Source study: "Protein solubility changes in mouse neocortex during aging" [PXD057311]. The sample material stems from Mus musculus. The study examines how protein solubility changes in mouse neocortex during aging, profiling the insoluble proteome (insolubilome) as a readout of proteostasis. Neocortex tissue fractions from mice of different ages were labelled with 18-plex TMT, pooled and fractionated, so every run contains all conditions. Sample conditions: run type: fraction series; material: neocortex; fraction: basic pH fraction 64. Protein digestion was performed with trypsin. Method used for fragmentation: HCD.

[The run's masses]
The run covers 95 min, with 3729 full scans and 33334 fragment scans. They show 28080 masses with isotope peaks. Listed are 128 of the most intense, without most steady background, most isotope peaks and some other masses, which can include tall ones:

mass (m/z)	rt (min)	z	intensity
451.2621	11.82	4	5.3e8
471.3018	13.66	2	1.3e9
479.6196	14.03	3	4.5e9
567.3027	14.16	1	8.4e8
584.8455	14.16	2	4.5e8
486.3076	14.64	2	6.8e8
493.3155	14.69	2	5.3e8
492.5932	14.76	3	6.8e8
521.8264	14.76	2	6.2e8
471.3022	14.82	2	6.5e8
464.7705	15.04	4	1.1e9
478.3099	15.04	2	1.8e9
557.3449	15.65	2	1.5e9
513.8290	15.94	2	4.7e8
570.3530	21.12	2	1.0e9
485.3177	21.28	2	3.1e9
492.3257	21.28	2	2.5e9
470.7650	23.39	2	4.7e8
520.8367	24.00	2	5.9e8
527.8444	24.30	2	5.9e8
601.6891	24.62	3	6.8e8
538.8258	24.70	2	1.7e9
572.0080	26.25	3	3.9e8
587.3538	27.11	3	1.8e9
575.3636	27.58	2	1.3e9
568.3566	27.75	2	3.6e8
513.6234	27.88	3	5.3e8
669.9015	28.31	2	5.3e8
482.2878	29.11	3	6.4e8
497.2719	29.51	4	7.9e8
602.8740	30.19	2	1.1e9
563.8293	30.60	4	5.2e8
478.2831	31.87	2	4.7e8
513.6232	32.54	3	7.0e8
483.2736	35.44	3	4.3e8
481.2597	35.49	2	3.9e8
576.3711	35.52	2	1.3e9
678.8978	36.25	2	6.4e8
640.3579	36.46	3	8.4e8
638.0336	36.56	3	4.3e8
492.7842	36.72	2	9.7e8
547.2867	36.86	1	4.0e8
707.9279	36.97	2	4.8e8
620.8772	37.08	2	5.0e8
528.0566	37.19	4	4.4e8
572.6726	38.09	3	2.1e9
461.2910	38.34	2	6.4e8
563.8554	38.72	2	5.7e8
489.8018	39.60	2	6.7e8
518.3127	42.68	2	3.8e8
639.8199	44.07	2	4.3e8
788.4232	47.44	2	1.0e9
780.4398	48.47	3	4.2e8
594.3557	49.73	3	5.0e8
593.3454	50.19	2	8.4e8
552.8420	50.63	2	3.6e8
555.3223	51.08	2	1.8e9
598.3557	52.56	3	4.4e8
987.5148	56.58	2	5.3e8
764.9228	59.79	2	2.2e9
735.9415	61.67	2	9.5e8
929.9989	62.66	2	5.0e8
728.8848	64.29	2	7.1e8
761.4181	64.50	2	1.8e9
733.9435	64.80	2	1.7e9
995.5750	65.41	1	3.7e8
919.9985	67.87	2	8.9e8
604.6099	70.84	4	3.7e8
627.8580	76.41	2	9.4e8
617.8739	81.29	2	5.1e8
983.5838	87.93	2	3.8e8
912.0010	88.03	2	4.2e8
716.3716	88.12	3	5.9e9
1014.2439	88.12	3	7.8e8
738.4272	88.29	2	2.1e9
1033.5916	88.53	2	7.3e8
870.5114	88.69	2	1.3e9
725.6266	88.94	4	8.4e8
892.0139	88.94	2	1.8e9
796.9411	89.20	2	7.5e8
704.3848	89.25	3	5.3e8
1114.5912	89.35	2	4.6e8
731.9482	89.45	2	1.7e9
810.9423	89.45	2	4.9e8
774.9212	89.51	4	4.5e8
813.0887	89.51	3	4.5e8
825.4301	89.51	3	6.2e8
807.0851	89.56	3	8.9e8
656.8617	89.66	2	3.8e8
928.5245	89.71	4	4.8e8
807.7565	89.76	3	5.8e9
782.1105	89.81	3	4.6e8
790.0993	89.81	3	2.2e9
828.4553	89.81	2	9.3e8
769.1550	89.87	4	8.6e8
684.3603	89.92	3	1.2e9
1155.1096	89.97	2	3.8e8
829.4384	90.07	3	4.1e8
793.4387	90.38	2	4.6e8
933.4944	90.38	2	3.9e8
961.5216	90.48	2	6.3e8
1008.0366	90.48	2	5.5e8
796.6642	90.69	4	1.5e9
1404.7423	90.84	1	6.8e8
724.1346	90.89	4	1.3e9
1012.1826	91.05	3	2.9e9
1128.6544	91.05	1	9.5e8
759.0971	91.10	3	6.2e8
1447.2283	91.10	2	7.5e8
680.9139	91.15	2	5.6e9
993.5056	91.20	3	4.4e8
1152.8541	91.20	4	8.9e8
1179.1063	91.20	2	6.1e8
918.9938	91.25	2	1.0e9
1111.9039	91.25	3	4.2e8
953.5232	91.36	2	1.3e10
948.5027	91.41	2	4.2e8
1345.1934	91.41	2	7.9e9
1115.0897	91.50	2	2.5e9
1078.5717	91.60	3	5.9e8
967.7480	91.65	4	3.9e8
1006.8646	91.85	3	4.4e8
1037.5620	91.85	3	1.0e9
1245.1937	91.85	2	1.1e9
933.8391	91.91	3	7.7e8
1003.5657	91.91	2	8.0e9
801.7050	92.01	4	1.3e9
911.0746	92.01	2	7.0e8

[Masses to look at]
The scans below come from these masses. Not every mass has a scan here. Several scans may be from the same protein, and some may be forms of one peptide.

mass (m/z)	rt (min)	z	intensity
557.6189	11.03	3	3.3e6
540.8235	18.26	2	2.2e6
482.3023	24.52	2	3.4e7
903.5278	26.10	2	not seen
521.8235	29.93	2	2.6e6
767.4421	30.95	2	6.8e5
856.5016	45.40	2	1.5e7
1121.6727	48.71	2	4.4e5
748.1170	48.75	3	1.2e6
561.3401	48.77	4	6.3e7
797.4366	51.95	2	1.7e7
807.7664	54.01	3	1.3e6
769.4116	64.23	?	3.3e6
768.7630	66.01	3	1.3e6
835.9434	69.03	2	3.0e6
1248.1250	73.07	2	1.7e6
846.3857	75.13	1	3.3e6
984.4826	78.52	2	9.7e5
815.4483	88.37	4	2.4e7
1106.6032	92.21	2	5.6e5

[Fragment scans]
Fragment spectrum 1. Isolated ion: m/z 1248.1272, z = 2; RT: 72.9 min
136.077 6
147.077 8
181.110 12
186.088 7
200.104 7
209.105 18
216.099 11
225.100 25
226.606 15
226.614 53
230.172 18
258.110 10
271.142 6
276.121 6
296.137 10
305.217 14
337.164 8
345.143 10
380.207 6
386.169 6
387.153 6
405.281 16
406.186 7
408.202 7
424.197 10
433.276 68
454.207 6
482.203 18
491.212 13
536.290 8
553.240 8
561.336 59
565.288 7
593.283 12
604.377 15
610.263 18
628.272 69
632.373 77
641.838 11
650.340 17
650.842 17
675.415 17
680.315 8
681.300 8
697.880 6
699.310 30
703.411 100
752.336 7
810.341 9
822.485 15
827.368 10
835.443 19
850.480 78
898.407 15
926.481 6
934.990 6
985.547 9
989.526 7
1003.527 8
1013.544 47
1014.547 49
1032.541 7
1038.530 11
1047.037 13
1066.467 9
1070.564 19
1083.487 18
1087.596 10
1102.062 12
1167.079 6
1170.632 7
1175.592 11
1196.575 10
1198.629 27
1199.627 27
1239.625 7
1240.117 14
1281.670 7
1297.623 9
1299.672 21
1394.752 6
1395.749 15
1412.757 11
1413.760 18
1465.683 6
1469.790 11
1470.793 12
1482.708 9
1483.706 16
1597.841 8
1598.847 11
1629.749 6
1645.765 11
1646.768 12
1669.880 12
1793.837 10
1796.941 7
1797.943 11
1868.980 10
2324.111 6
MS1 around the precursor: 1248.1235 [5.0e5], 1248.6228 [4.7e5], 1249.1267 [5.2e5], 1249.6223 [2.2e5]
Fragment annotation: 136.077 is Y immonium | 147.077 is y1 | 181.110 is int. AH-CO | 186.088 is int. GQ | 200.104 is int. QA | 209.105 is int. AH | 216.099 is int. SQ | 225.100 is int. HS | 258.110 is y2-H2O | 271.142 is int. QAA | 276.121 is y2 | 296.137 is int. AHS | 305.217 is cleaved tag | 337.164 is int. QAH | 345.143 is int. SQE | 386.169 is y3-H2O | 387.153 is y3-NH3 | 405.281 is a1 | 408.202 is int. AQAH | 424.197 is int. QAHS | 433.276 is b1 | 482.203 is int. HSQE | 491.212 is y4 | 561.336 is b2 | 604.377 is a3 | 610.263 is y5-H2O | 628.272 is y5 | 632.373 is b3 | 675.415 is a4 | 681.300 is y6-H2O | 699.310 is y6 | 703.411 is b4 | 810.341 is y7-NH3 | 822.485 is a5 | 827.368 is y7 | 850.480 is b5 | 898.407 is y8 | 985.547 is a6 | 1013.544 is b6 | 1014.547 is b6 isotope | 1066.467 is y10-NH3 | 1070.564 is b7 | 1083.487 is y10 | 1102.062 is b18-NH3++ | 1170.632 is a8 | 1196.575 is y11 | 1198.629 is b8 | 1199.627 is b8 isotope | 1281.670 is b9-H2O | 1297.623 is y12 | 1299.672 is b9 | 1394.752 is b10-H2O | 1412.757 is b10 | 1413.760 is b10 isotope | 1465.683 is y14-NH3 | 1469.790 is b11 | 1470.793 is b11 isotope | 1482.708 is y14 | 1597.841 is b12 | 1598.847 is b12 isotope | 1645.765 is y15 | 1646.768 is y15 isotope | 1796.941 is b14 | 1797.943 is b14 isotope
Proposed peptide: (tmtpro)-QQAAFYGQTLGQAQAHSQEQ - 0.99

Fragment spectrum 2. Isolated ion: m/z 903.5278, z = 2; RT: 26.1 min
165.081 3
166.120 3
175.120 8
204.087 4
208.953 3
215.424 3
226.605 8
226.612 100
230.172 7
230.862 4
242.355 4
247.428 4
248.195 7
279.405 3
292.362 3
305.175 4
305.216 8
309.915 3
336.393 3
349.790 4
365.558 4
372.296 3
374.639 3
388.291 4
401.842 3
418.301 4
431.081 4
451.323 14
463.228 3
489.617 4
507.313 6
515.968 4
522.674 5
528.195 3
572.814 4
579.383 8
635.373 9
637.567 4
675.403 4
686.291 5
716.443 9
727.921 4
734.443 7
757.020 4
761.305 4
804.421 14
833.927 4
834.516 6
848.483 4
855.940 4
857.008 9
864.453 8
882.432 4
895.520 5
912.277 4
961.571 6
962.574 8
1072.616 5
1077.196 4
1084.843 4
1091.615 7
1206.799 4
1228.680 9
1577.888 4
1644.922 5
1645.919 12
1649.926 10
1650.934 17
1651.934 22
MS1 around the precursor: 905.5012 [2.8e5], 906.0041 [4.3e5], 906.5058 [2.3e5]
Fragment annotation: 305.216 is cleaved tag | 451.323 is y1 | 507.313 is b2 | 579.383 is y2 | 635.373 is b3 | 716.443 is y3 | 734.443 is b4 | 961.571 is b6 | 1072.616 is y6
Proposed peptide: (tmtpro)-TTQVVQEHQK(tmtpro) - 0.90

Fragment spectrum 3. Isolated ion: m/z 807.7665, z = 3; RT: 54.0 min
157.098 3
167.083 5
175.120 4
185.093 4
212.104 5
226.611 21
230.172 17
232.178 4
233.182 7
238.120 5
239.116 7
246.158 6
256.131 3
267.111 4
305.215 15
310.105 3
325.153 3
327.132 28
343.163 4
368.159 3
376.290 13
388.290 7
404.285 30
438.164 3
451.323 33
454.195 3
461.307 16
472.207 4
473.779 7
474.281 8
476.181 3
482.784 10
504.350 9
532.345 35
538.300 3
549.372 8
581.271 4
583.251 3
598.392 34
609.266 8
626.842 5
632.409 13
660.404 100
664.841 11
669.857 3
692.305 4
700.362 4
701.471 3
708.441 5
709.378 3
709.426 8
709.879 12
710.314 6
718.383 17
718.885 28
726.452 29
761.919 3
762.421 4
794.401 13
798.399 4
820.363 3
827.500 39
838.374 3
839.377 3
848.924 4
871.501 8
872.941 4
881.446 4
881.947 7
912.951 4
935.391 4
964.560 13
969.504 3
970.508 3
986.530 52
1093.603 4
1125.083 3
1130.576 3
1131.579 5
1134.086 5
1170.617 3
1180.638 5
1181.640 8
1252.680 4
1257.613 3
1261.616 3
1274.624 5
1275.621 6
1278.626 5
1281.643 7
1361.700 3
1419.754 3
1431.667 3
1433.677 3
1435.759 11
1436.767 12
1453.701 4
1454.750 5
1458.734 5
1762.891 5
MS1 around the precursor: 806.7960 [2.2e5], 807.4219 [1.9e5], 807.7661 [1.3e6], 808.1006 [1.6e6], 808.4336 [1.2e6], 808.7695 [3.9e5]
Fragment annotation: 157.098 is int. PS-CO | 167.083 is int. PS-H2O | 185.093 is int. PS | 212.104 is int. PN | 238.120 is int. PSA-H2O | 239.116 is int. HT | 256.131 is int. PSA | 267.111 is int. EH | 305.215 is cleaved tag | 327.132 is int. PND | 343.163 is int. PSAS | 368.159 is int. EHT | 376.290 is a1 | 404.285 is b1 | 451.323 is y1 | 461.307 is b2 | 472.207 is int. PSASE | 473.779 is y5-H2O++ | 474.281 is y5-H2O++ isotope | 482.784 is y5++ | 504.350 is a3 | 532.345 is b3 | 538.300 is y6-H2O++ | 598.392 is y2 | 609.266 is int. PSASEH | 632.409 is a4 | 660.404 is b4 | 669.857 is y9++ | 708.441 is y3-H2O | 709.378 is y10-H2O++ | 709.426 is y3-NH3 | 718.383 is y10++ | 718.885 is y10++ isotope | 726.452 is y3 | 827.500 is y4 | 871.501 is b6 | 872.941 is y13-NH3++ | 881.446 is y13++ | 881.947 is y13++ isotope | 964.560 is y5 | 969.504 is b7-NH3 | 970.508 is b7-NH3 isotope | 986.530 is b7 | 1093.603 is y6 | 1170.617 is b9 | 1180.638 is y7 | 1435.759 is y10 | 1436.767 is y10 isotope
Proposed peptide: (tmtpro)-VGAQPNDPSASEHTQFK(tmtpro) - 0.99

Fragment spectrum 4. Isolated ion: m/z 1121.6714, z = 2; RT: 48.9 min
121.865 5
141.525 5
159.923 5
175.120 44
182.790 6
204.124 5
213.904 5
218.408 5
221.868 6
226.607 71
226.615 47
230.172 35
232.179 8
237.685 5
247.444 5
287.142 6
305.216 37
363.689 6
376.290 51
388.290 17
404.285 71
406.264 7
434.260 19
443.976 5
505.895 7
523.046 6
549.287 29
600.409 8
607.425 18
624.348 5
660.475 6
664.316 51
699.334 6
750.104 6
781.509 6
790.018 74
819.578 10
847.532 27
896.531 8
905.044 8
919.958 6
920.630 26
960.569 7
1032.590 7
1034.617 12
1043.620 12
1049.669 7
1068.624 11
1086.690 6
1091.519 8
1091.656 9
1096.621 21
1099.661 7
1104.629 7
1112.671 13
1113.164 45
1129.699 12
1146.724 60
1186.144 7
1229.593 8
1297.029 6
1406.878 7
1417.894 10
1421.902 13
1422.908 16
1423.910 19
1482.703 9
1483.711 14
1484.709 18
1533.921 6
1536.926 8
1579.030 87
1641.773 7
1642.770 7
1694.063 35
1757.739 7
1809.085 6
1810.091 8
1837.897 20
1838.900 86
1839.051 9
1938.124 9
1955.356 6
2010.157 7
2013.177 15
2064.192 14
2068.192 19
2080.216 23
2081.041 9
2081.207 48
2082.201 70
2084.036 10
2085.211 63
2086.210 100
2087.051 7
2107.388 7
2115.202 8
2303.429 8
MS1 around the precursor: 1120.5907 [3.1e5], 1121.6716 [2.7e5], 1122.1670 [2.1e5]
Fragment annotation: 175.120 is y1 | 305.216 is cleaved tag | 406.264 is a1 | 434.260 is b1 | 549.287 is b2 | 607.425 is y2 | 664.316 is b3 | 781.509 is y8-NH3++ | 790.018 is y8++ | 819.578 is y4 | 847.532 is y9++ | 896.531 is y10-NH3++ | 905.044 is y10++ | 920.630 is y5 | 1034.617 is b10++ | 1049.669 is y6 | 1068.624 is a4 | 1096.621 is b4 | 1112.671 is precursor-H2O++ | 1113.164 is precursor-NH3++ | 1129.699 is y7-NH3 | 1146.724 is y7 | 1579.030 is y8 | 1694.063 is y9 | 1809.085 is y10 | 1810.091 is y10 isotope
Proposed peptide: (tmtpro)-EDDK(tmtpro)PETVIK(tmtpro)R - 0.99

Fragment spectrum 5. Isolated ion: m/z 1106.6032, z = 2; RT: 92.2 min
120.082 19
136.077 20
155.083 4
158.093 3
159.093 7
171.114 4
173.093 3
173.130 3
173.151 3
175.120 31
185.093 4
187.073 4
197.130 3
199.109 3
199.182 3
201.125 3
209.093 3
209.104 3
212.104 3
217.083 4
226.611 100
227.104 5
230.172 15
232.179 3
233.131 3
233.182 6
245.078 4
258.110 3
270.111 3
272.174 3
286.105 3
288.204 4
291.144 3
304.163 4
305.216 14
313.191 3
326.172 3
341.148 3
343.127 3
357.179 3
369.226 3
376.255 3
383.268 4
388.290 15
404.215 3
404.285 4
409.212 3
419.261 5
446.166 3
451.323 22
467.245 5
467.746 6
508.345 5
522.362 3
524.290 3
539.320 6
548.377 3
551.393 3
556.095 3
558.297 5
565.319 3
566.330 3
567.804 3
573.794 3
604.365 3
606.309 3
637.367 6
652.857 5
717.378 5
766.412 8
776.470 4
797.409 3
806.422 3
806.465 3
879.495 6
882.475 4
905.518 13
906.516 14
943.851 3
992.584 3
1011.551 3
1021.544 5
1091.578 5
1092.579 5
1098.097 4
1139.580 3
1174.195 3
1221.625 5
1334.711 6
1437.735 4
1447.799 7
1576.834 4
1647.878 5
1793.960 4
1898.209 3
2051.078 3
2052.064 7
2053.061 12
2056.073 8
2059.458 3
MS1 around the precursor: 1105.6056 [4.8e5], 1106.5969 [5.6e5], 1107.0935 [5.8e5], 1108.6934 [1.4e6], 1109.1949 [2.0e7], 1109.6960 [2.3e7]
Fragment annotation: 120.082 is F immonium | 158.093 is y1-NH3 | 175.120 is y1 | 304.163 is y2 | 305.216 is cleaved tag | 419.261 is b1 | 566.330 is b2 | 637.367 is b3 | 766.412 is b4 | 776.470 is y6 | 879.495 is b5 | 905.518 is y7 | 906.516 is y7 isotope | 992.584 is b6 | 1091.578 is y9 | 1092.579 is y9 isotope | 1098.097 is precursor-NH3++ | 1793.960 is y15
Proposed peptide: (tmtpro)-NFAEIIEADEVLLFER - 0.99

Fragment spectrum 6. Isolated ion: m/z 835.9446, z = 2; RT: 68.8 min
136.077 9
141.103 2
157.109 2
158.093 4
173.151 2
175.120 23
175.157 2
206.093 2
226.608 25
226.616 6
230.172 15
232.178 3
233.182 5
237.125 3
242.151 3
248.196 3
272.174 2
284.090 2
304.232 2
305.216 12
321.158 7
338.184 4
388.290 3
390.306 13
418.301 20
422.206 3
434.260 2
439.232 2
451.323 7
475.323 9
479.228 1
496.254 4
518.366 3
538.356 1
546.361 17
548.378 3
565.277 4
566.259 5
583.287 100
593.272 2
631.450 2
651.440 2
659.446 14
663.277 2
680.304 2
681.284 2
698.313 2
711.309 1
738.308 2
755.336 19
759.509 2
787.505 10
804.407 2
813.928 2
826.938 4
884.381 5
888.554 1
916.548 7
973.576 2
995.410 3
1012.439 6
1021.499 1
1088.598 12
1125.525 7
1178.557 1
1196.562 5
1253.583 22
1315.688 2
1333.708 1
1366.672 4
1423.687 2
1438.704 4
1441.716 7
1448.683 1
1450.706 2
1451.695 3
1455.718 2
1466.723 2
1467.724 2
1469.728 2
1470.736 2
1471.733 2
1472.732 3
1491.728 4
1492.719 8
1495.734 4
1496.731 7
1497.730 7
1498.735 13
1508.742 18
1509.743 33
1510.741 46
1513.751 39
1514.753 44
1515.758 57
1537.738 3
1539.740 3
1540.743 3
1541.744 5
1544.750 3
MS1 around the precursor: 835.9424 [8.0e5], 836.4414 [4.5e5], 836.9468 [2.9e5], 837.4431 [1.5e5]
Fragment annotation: 136.077 is Y immonium | 157.109 is y1-H2O | 158.093 is y1-NH3 | 175.120 is y1 | 242.151 is int. LQ | 305.216 is cleaved tag | 321.158 is y2-NH3 | 338.184 is y2 | 390.306 is a1 | 418.301 is b1 | 422.206 is y3-NH3 | 439.232 is y3 | 475.323 is b2 | 479.228 is y4-NH3 | 496.254 is y4 | 518.366 is a3 | 546.361 is b3 | 565.277 is y5-H2O | 566.259 is y5-NH3 | 583.287 is y5 | 631.450 is a4 | 659.446 is b4 | 680.304 is y6-H2O | 681.284 is y6-NH3 | 698.313 is y6 | 738.308 is y7-NH3 | 755.336 is y7 | 759.509 is a5 | 787.505 is b5 | 826.938 is precursor-H2O++ | 884.381 is y8 | 888.554 is a6 | 916.548 is b6 | 973.576 is b7 | 995.410 is y9-NH3 | 1012.439 is y9 | 1088.598 is b8 | 1125.525 is y10 | 1178.557 is y11-H2O | 1196.562 is y11 | 1253.583 is y12 | 1315.688 is b11-H2O | 1333.708 is b11
Proposed peptide: (tmtpro)-LGALQEGDSGTYR - 0.99

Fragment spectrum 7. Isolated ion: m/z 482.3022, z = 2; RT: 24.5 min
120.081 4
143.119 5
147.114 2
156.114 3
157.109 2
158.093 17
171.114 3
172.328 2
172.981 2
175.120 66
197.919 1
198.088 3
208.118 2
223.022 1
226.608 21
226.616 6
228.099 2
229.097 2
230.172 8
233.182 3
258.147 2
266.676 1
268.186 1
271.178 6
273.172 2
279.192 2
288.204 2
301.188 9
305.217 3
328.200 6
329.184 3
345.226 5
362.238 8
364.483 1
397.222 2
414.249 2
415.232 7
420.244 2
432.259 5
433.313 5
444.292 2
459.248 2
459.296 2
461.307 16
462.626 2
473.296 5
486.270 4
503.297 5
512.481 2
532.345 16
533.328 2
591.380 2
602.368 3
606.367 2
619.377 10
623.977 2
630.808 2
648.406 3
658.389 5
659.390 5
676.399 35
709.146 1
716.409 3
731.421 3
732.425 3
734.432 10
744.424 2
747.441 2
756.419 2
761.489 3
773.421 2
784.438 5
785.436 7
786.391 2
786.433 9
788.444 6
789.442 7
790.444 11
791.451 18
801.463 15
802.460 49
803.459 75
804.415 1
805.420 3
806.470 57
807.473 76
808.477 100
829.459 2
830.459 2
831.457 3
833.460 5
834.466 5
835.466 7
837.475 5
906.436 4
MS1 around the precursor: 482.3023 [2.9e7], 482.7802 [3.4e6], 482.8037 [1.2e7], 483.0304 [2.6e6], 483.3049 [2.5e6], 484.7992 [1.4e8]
Fragment annotation: 157.109 is y1-H2O | 158.093 is y1-NH3 | 175.120 is y1 | 208.118 is y4-NH3++ | 258.147 is int. VAS | 271.178 is y2-NH3 | 288.204 is y2 | 305.217 is cleaved tag | 328.200 is y3-NH3 | 329.184 is int. ASGL | 345.226 is y3 | 362.238 is b1 | 414.249 is y4-H2O | 415.232 is y4-NH3 | 432.259 is y4 | 433.313 is a2 | 461.307 is b2 | 473.296 is precursor-H2O++ | 486.270 is y5-NH3 | 503.297 is y5 | 532.345 is b3 | 591.380 is a4 | 602.368 is y6 | 619.377 is b4 | 648.406 is a5 | 658.389 is b5-H2O | 676.399 is b5
Proposed peptide: (tmtpro)-GVASGLR - 0.99

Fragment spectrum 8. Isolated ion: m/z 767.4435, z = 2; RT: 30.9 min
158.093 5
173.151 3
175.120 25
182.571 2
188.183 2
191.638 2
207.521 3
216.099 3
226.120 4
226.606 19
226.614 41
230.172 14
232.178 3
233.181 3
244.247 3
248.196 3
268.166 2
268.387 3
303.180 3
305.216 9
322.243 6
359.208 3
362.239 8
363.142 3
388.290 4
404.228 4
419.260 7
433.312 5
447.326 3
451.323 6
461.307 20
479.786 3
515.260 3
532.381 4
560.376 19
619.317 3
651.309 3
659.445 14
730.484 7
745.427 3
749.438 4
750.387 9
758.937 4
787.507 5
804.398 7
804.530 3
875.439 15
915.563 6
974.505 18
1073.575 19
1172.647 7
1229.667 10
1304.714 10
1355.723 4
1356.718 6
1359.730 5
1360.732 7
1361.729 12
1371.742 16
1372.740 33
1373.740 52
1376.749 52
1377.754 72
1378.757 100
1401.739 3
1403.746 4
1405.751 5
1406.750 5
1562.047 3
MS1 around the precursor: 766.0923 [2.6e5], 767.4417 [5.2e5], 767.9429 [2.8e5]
Fragment annotation: 158.093 is y1-NH3 | 175.120 is y1 | 303.180 is y3 | 305.216 is cleaved tag | 362.239 is b1 | 404.228 is y4 | 433.312 is a2 | 461.307 is b2 | 515.260 is y5-NH3 | 532.381 is a3 | 560.376 is b3 | 619.317 is y6 | 659.445 is b4 | 730.484 is b5 | 787.507 is b6 | 804.398 is y8 | 875.439 is y9 | 915.563 is b7 | 974.505 is y10 | 1073.575 is y11 | 1172.647 is y12
Proposed peptide: (tmtpro)-GVVVAGQSQTGAR - 0.99

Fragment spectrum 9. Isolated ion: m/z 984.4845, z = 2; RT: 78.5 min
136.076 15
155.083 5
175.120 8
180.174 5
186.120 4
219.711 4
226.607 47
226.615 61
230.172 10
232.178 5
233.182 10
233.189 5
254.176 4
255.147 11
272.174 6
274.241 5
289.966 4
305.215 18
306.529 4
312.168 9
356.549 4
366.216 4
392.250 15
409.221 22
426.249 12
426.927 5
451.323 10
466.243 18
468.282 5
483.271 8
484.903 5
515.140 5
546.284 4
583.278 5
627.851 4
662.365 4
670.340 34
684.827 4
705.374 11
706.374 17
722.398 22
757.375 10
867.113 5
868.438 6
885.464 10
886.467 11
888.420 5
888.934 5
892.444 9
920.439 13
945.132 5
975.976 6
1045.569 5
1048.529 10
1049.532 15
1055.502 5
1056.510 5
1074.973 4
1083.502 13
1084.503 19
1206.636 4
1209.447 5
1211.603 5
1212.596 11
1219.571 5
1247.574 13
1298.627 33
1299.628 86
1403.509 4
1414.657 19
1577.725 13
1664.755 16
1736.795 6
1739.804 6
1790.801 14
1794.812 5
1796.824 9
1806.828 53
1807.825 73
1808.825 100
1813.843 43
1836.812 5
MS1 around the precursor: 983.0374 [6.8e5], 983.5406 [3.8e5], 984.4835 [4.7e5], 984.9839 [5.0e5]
Fragment annotation: 136.076 is Y immonium | 175.120 is y1 | 255.147 is y2-NH3 | 272.174 is y2 | 305.215 is cleaved tag | 312.168 is y3-NH3 | 392.250 is b1 | 409.221 is y4-NH3 | 426.249 is y4 | 466.243 is y5-NH3 | 483.271 is y5 | 670.340 is b3 | 705.374 is y8-NH3 | 722.398 is y8 | 757.375 is b4 | 868.438 is y9-NH3 | 885.464 is y9 | 886.467 is y9 isotope | 892.444 is a5 | 920.439 is b5 | 975.976 is precursor-NH3++ | 1048.529 is y10 | 1055.502 is a6 | 1056.510 is a6 isotope | 1083.502 is b6 | 1211.603 is y11 | 1298.627 is y12 | 1414.657 is b9
Proposed peptide: (tmtpro)-SYDSYYYPAAGPGPR - 0.99

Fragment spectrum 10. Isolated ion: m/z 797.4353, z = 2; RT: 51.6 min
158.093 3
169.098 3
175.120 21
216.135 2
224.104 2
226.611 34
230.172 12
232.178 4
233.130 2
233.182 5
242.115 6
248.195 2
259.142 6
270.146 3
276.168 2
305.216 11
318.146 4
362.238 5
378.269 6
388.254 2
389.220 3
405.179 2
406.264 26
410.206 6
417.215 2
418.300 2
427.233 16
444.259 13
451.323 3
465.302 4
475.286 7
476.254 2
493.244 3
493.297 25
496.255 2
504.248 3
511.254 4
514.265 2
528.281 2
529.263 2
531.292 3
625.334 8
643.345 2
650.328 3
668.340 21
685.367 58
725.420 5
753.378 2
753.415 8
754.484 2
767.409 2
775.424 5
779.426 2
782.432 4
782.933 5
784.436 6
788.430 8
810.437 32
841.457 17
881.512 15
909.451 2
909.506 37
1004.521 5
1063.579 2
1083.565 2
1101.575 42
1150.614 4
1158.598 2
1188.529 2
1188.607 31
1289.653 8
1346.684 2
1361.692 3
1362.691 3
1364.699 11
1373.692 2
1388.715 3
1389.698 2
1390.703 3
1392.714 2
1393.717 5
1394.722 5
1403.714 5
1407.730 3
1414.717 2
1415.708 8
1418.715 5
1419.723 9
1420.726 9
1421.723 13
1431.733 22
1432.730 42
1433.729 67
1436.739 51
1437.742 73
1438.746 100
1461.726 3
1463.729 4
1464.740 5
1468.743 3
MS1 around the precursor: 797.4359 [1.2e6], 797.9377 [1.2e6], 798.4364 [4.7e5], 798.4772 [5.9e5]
Fragment annotation: 158.093 is y1-NH3 | 175.120 is y1 | 224.104 is int. PGS-H2O | 242.115 is int. PGS | 259.142 is y2-NH3 | 270.146 is int. PAT | 276.168 is y2 | 305.216 is cleaved tag | 318.146 is int. PYG | 378.269 is a1 | 405.179 is int. SPYG | 406.264 is b1 | 410.206 is int. PGSPA | 417.215 is int. PYGV | 427.233 is y4-NH3 | 444.259 is y4 | 465.302 is a2 | 475.286 is b2-H2O | 493.297 is b2 | 511.254 is int. PGSPAT | 514.265 is y5-NH3 | 531.292 is y5 | 668.340 is y7-NH3 | 685.367 is y7 | 725.420 is a4 | 753.415 is b4 | 767.409 is y8-NH3 | 784.436 is y8 | 788.430 is precursor-H2O++ | 810.437 is b5 | 841.457 is y9 | 881.512 is a6 | 909.506 is b6 | 1004.521 is y10 | 1063.579 is b8 | 1083.565 is y11-H2O | 1101.575 is y11 | 1150.614 is b9 | 1188.607 is y12
Proposed peptide: (tmtpro)-TSPYGVPGSPATR - 0.99

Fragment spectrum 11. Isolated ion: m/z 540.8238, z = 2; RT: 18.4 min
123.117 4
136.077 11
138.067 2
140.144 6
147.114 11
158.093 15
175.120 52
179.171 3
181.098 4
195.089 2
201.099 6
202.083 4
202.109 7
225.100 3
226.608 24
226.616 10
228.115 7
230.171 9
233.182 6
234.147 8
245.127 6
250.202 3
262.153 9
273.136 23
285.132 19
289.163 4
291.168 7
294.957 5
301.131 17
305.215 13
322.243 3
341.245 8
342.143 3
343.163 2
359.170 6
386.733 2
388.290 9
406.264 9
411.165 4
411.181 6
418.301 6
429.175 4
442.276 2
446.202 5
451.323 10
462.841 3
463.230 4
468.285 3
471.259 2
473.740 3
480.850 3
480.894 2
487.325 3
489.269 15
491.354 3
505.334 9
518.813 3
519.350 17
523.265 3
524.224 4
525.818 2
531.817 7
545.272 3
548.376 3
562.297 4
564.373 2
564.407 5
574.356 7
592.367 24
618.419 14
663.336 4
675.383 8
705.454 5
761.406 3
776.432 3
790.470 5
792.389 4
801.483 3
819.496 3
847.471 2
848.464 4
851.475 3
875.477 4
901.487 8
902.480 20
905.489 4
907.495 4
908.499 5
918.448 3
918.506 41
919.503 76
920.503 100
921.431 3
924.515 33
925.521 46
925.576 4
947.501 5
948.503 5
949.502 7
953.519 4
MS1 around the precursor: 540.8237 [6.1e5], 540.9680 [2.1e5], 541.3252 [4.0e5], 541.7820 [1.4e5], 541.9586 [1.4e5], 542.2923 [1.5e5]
Fragment annotation: 158.093 is y1-NH3 | 175.120 is y1 | 245.127 is y2-NH3 | 262.153 is y2 | 273.136 is y5-NH3++ | 305.215 is cleaved tag | 359.170 is y3-NH3 | 406.264 is b1 | 446.202 is y4-NH3 | 463.230 is y4 | 491.354 is a2 | 519.350 is b2 | 531.817 is precursor-H2O++ | 545.272 is y5-NH3 | 562.297 is y5 | 618.419 is b3 | 675.383 is y6 | 705.454 is b4 | 801.483 is b5-H2O | 819.496 is b5
Proposed peptide: (tmtpro)-TIVSNSR - 0.95

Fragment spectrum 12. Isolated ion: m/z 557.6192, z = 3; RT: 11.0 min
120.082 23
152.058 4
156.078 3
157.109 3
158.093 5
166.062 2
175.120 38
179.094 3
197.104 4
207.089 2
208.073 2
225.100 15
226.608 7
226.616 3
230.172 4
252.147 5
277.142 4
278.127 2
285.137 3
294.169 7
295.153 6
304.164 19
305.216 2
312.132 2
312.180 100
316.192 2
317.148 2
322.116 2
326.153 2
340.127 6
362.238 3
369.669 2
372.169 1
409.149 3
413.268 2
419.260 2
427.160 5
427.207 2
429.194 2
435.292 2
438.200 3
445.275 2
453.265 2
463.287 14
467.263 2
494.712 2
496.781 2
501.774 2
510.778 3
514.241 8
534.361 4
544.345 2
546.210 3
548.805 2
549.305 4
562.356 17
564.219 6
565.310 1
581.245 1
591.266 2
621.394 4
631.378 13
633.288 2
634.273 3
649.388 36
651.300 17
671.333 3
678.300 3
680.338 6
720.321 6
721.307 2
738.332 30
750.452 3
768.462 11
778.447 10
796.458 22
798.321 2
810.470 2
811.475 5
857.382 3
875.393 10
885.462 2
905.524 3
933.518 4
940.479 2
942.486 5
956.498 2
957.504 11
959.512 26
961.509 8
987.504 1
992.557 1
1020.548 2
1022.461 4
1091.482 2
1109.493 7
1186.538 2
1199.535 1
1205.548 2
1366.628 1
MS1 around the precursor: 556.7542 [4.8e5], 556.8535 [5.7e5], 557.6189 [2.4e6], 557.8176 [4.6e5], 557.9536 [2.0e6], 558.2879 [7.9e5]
Fragment annotation: 120.082 is F immonium | 157.109 is y1-H2O | 158.093 is y1-NH3 | 175.120 is y1 | 197.104 is int. HS-CO | 207.089 is int. HS-H2O | 225.100 is int. HS | 285.137 is int. FH | 294.169 is y2-H2O | 295.153 is y2-NH3 | 305.216 is cleaved tag | 312.132 is int. SHS | 312.180 is y2 | 317.148 is y5-H2O++ | 322.116 is int. HSD-H2O | 326.153 is y5++ | 340.127 is int. HSD | 362.238 is b1 | 369.669 is y6++ | 372.169 is int. SFH | 427.160 is int. SHSD | 427.207 is y3 | 429.194 is y7-H2O++ | 435.292 is a2 | 438.200 is y7++ | 445.275 is b2-H2O | 463.287 is b2 | 467.263 is b6++ | 501.774 is b7-H2O++ | 510.778 is b7++ | 514.241 is y4 | 534.361 is a3 | 544.345 is b3-H2O | 562.356 is b3 | 621.394 is a4 | 631.378 is b4-H2O | 633.288 is y5-H2O | 634.273 is y5-NH3 | 649.388 is b4 | 651.300 is y5 | 671.333 is b10-H2O++ | 680.338 is b10++ | 720.321 is y6-H2O | 721.307 is y6-NH3 | 738.332 is y6 | 768.462 is a5 | 778.447 is b5-H2O | 796.458 is b5 | 857.382 is y7-H2O | 875.393 is y7 | 905.524 is a6 | 933.518 is b6 | 992.557 is a7 | 1020.548 is b7 | 1022.461 is y8 | 1091.482 is y9-H2O | 1109.493 is y9
Proposed peptide: (tmtpro)-GTVSFHSHSDHR - 0.99

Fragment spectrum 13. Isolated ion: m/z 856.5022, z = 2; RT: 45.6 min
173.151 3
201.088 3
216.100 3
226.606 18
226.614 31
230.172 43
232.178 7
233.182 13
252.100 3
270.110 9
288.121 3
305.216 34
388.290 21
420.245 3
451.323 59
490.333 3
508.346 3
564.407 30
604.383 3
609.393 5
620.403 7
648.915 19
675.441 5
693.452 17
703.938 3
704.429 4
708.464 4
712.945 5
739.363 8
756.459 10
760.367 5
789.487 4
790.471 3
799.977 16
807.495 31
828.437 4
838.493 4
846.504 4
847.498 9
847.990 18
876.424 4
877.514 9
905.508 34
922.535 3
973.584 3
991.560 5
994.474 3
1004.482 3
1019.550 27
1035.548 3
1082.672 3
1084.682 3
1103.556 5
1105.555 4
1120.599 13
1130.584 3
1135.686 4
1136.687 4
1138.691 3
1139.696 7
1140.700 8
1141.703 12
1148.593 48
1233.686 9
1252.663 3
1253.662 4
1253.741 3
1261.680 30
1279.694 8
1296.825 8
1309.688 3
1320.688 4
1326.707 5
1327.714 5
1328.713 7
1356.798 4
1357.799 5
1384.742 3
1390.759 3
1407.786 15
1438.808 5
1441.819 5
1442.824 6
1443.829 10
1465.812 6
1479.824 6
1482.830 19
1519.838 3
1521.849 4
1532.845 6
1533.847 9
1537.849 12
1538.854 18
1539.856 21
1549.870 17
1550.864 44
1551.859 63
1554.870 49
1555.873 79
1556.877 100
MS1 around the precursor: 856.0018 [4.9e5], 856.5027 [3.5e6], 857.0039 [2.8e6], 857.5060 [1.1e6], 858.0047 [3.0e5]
Fragment annotation: 201.088 is b2 | 270.110 is b3-H2O | 288.121 is b3 | 305.216 is cleaved tag | 451.323 is y1 | 564.407 is y2 | 620.403 is y5++ | 648.915 is y6++ | 675.441 is y3-H2O | 693.452 is y3 | 703.938 is y7-H2O++ | 704.429 is y7-NH3++ | 712.945 is y7++ | 756.459 is y8++ | 789.487 is y4-H2O | 790.471 is y4-NH3 | 799.977 is y9++ | 807.495 is y4 | 847.498 is precursor-H2O++ | 847.990 is precursor-NH3++ | 877.514 is a6 | 905.508 is b6 | 991.560 is a7 | 1019.550 is b7 | 1120.599 is a8 | 1130.584 is b8-H2O | 1148.593 is b8 | 1233.686 is a9 | 1261.680 is b9 | 1296.825 is y6
Proposed peptide: (ac)-ASSQGK(tmtpro)NELK(tmtpro) - 0.99

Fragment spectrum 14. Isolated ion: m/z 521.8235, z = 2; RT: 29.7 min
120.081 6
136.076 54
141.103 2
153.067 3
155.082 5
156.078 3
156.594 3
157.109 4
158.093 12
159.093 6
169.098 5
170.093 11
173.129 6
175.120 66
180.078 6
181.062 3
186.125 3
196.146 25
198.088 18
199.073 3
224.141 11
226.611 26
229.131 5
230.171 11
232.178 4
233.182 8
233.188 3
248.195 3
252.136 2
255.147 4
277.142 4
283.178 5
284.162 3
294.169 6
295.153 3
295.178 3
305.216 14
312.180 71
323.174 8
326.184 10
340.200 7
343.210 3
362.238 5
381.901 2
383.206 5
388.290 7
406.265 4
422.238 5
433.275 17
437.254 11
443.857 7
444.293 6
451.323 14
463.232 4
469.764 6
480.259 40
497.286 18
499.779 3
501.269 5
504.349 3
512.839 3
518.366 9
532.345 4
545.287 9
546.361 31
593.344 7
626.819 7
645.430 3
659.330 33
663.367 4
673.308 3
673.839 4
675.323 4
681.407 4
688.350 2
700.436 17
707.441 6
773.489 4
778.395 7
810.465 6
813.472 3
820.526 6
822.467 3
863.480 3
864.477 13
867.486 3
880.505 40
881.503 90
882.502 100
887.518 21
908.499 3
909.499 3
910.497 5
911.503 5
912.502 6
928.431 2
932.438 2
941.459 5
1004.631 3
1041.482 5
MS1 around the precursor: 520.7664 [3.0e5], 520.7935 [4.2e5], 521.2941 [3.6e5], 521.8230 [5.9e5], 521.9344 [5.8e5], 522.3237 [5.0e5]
Fragment annotation: 157.109 is y1-H2O | 158.093 is y1-NH3 | 175.120 is y1 | 229.131 is y2-NH3 | 252.136 is int. PGP | 305.216 is cleaved tag | 323.174 is int. PGPA | 326.184 is y3-NH3 | 343.210 is y3 | 362.238 is b1 | 383.206 is y4-NH3 | 433.275 is b2 | 480.259 is y5-NH3 | 497.286 is y5 | 518.366 is a3 | 546.361 is b3 | 593.344 is y6-NH3 | 681.407 is y7 | 700.436 is b5
Proposed peptide: (tmtpro)-GALPGPAR - 0.25

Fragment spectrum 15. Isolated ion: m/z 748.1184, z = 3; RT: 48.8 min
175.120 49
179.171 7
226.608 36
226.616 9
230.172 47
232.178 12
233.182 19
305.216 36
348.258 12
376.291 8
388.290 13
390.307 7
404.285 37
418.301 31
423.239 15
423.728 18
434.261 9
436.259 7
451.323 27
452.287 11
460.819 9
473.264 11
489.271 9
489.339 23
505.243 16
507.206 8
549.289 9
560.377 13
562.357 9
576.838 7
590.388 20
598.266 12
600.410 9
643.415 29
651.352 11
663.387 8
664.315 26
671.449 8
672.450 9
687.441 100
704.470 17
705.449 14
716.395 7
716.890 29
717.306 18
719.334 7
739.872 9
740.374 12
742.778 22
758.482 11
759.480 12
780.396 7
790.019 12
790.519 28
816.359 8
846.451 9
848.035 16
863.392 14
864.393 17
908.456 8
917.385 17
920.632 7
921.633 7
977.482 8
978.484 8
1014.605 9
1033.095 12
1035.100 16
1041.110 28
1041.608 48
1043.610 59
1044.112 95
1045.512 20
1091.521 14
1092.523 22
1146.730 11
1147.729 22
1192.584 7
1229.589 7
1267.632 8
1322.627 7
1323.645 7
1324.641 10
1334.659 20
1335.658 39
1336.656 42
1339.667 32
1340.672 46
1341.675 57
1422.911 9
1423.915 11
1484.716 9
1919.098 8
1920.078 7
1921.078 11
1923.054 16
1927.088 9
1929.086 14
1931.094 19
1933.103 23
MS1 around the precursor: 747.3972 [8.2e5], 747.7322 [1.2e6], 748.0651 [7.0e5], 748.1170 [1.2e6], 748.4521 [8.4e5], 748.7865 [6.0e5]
The same neutral mass as scan 4, in a different charge state and at about the same time. The peaks in common include scan 4's b1, b2, b3, y1, y5, y7 and y8++.
Fragment annotation: 175.120 is y1 | 305.216 is cleaved tag | 434.261 is b1 | 460.819 is y5++ | 549.289 is b2 | 664.315 is b3 | 790.019 is y8++ | 920.632 is y5 | 921.633 is y5 isotope | 1146.730 is y7
Proposed peptide: (tmtpro)-EDDK(tmtpro)PETVIK(tmtpro)R - 0.90
Probably co-isolated: (tmtpro)-VPVASPSAHNISSSSGAPDR (3+, m/z 747.40): 600.410 is b3 | 671.449 is b4 | 758.482 is b5 | 863.392 is y9

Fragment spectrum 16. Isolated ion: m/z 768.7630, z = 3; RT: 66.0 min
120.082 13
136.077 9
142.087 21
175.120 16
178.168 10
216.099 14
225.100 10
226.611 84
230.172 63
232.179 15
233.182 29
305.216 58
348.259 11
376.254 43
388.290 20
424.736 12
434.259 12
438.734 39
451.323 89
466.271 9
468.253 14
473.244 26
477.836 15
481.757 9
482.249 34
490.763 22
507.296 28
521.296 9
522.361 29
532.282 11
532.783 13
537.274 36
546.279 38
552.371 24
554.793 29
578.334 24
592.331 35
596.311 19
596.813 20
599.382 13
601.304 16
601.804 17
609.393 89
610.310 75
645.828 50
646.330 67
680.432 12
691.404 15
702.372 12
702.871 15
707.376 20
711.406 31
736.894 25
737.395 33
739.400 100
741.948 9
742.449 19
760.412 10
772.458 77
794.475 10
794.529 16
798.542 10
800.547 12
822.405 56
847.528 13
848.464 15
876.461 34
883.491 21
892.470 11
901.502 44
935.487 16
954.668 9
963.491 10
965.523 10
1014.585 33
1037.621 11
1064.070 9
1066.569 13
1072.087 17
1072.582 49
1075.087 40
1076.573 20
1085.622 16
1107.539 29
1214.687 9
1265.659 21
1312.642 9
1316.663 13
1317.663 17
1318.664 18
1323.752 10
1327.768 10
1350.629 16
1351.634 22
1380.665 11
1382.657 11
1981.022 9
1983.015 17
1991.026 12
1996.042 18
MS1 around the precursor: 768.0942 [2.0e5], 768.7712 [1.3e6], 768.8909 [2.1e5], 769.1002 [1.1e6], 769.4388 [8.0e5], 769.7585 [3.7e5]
Fragment annotation: 305.216 is cleaved tag | 348.259 is a1 | 376.254 is b1 | 451.323 is y1 | 477.836 is y3++ | 507.296 is b2 | 522.361 is y2 | 578.334 is b3 | 599.382 is y5++ | 707.376 is b4 | 741.948 is y8++ | 822.405 is b5 | 935.487 is b6 | 954.668 is y3 | 1107.539 is b8 | 1350.629 is b10 | 1351.634 is b10 isotope
Proposed peptide: (tmtpro)-AMAEDLGDQDK(tmtpro)AK(tmtpro) - 0.99

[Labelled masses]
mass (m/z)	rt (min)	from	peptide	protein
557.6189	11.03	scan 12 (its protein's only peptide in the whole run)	(tmtpro)-GTVSFHSHSDHR	Csde1 (rests on one peptide)
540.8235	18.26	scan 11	(tmtpro)-TIVSNSR	Rtf1 (or a close relative)
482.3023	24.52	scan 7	(tmtpro)-GVASGLR	Plcxd3
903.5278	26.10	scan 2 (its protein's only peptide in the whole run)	(tmtpro)-TTQVVQEHQK(tmtpro)	Galns (rests on one peptide)
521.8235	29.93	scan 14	(tmtpro)-GALPGPAR (only a guess)	Lzts2, if the peptide is right
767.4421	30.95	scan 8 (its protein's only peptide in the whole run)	(tmtpro)-GVVVAGQSQTGAR	Atxn1l (rests on one peptide)
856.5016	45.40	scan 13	(ac)-ASSQGK(tmtpro)NELK(tmtpro)	Plcxd3
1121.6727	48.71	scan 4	(tmtpro)-EDDK(tmtpro)PETVIK(tmtpro)R	Ak3
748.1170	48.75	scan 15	(tmtpro)-EDDK(tmtpro)PETVIK(tmtpro)R	Ak3
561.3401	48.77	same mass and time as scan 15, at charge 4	(tmtpro)-EDDK(tmtpro)PETVIK(tmtpro)R	Ak3
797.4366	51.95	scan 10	(tmtpro)-TSPYGVPGSPATR	Hcn2
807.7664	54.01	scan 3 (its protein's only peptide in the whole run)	(tmtpro)-VGAQPNDPSASEHTQFK(tmtpro)	Kcnc2 (rests on one peptide)
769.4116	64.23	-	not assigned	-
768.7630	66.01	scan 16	(tmtpro)-AMAEDLGDQDK(tmtpro)AK(tmtpro)	Rtf1
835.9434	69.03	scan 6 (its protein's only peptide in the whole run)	(tmtpro)-LGALQEGDSGTYR	Esam (rests on one peptide)
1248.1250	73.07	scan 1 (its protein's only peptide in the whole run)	(tmtpro)-QQAAFYGQTLGQAQAHSQEQ	Fubp3 (rests on one peptide)
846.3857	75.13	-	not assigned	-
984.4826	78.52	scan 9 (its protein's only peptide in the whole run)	(tmtpro)-SYDSYYYPAAGPGPR	Nrg2 (rests on one peptide)
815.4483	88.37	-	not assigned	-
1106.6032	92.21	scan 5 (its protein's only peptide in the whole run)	(tmtpro)-NFAEIIEADEVLLFER	Rragb (rests on one peptide)

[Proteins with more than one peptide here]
- Scans 7 and 13: 2 peptides of PI-PLC X domain-containing protein 3 (Plcxd3, Q8BLJ3). These scans cover residues 2-11 and 259-265 of its 321 residues.
- Scans 11 and 16: 2 peptides of RNA polymerase-associated protein RTF1 homolog (Rtf1, A2AQ19). These scans cover residues 526-538 and 607-613 of its 715 residues. 1 of the peptides could also come from a close relative.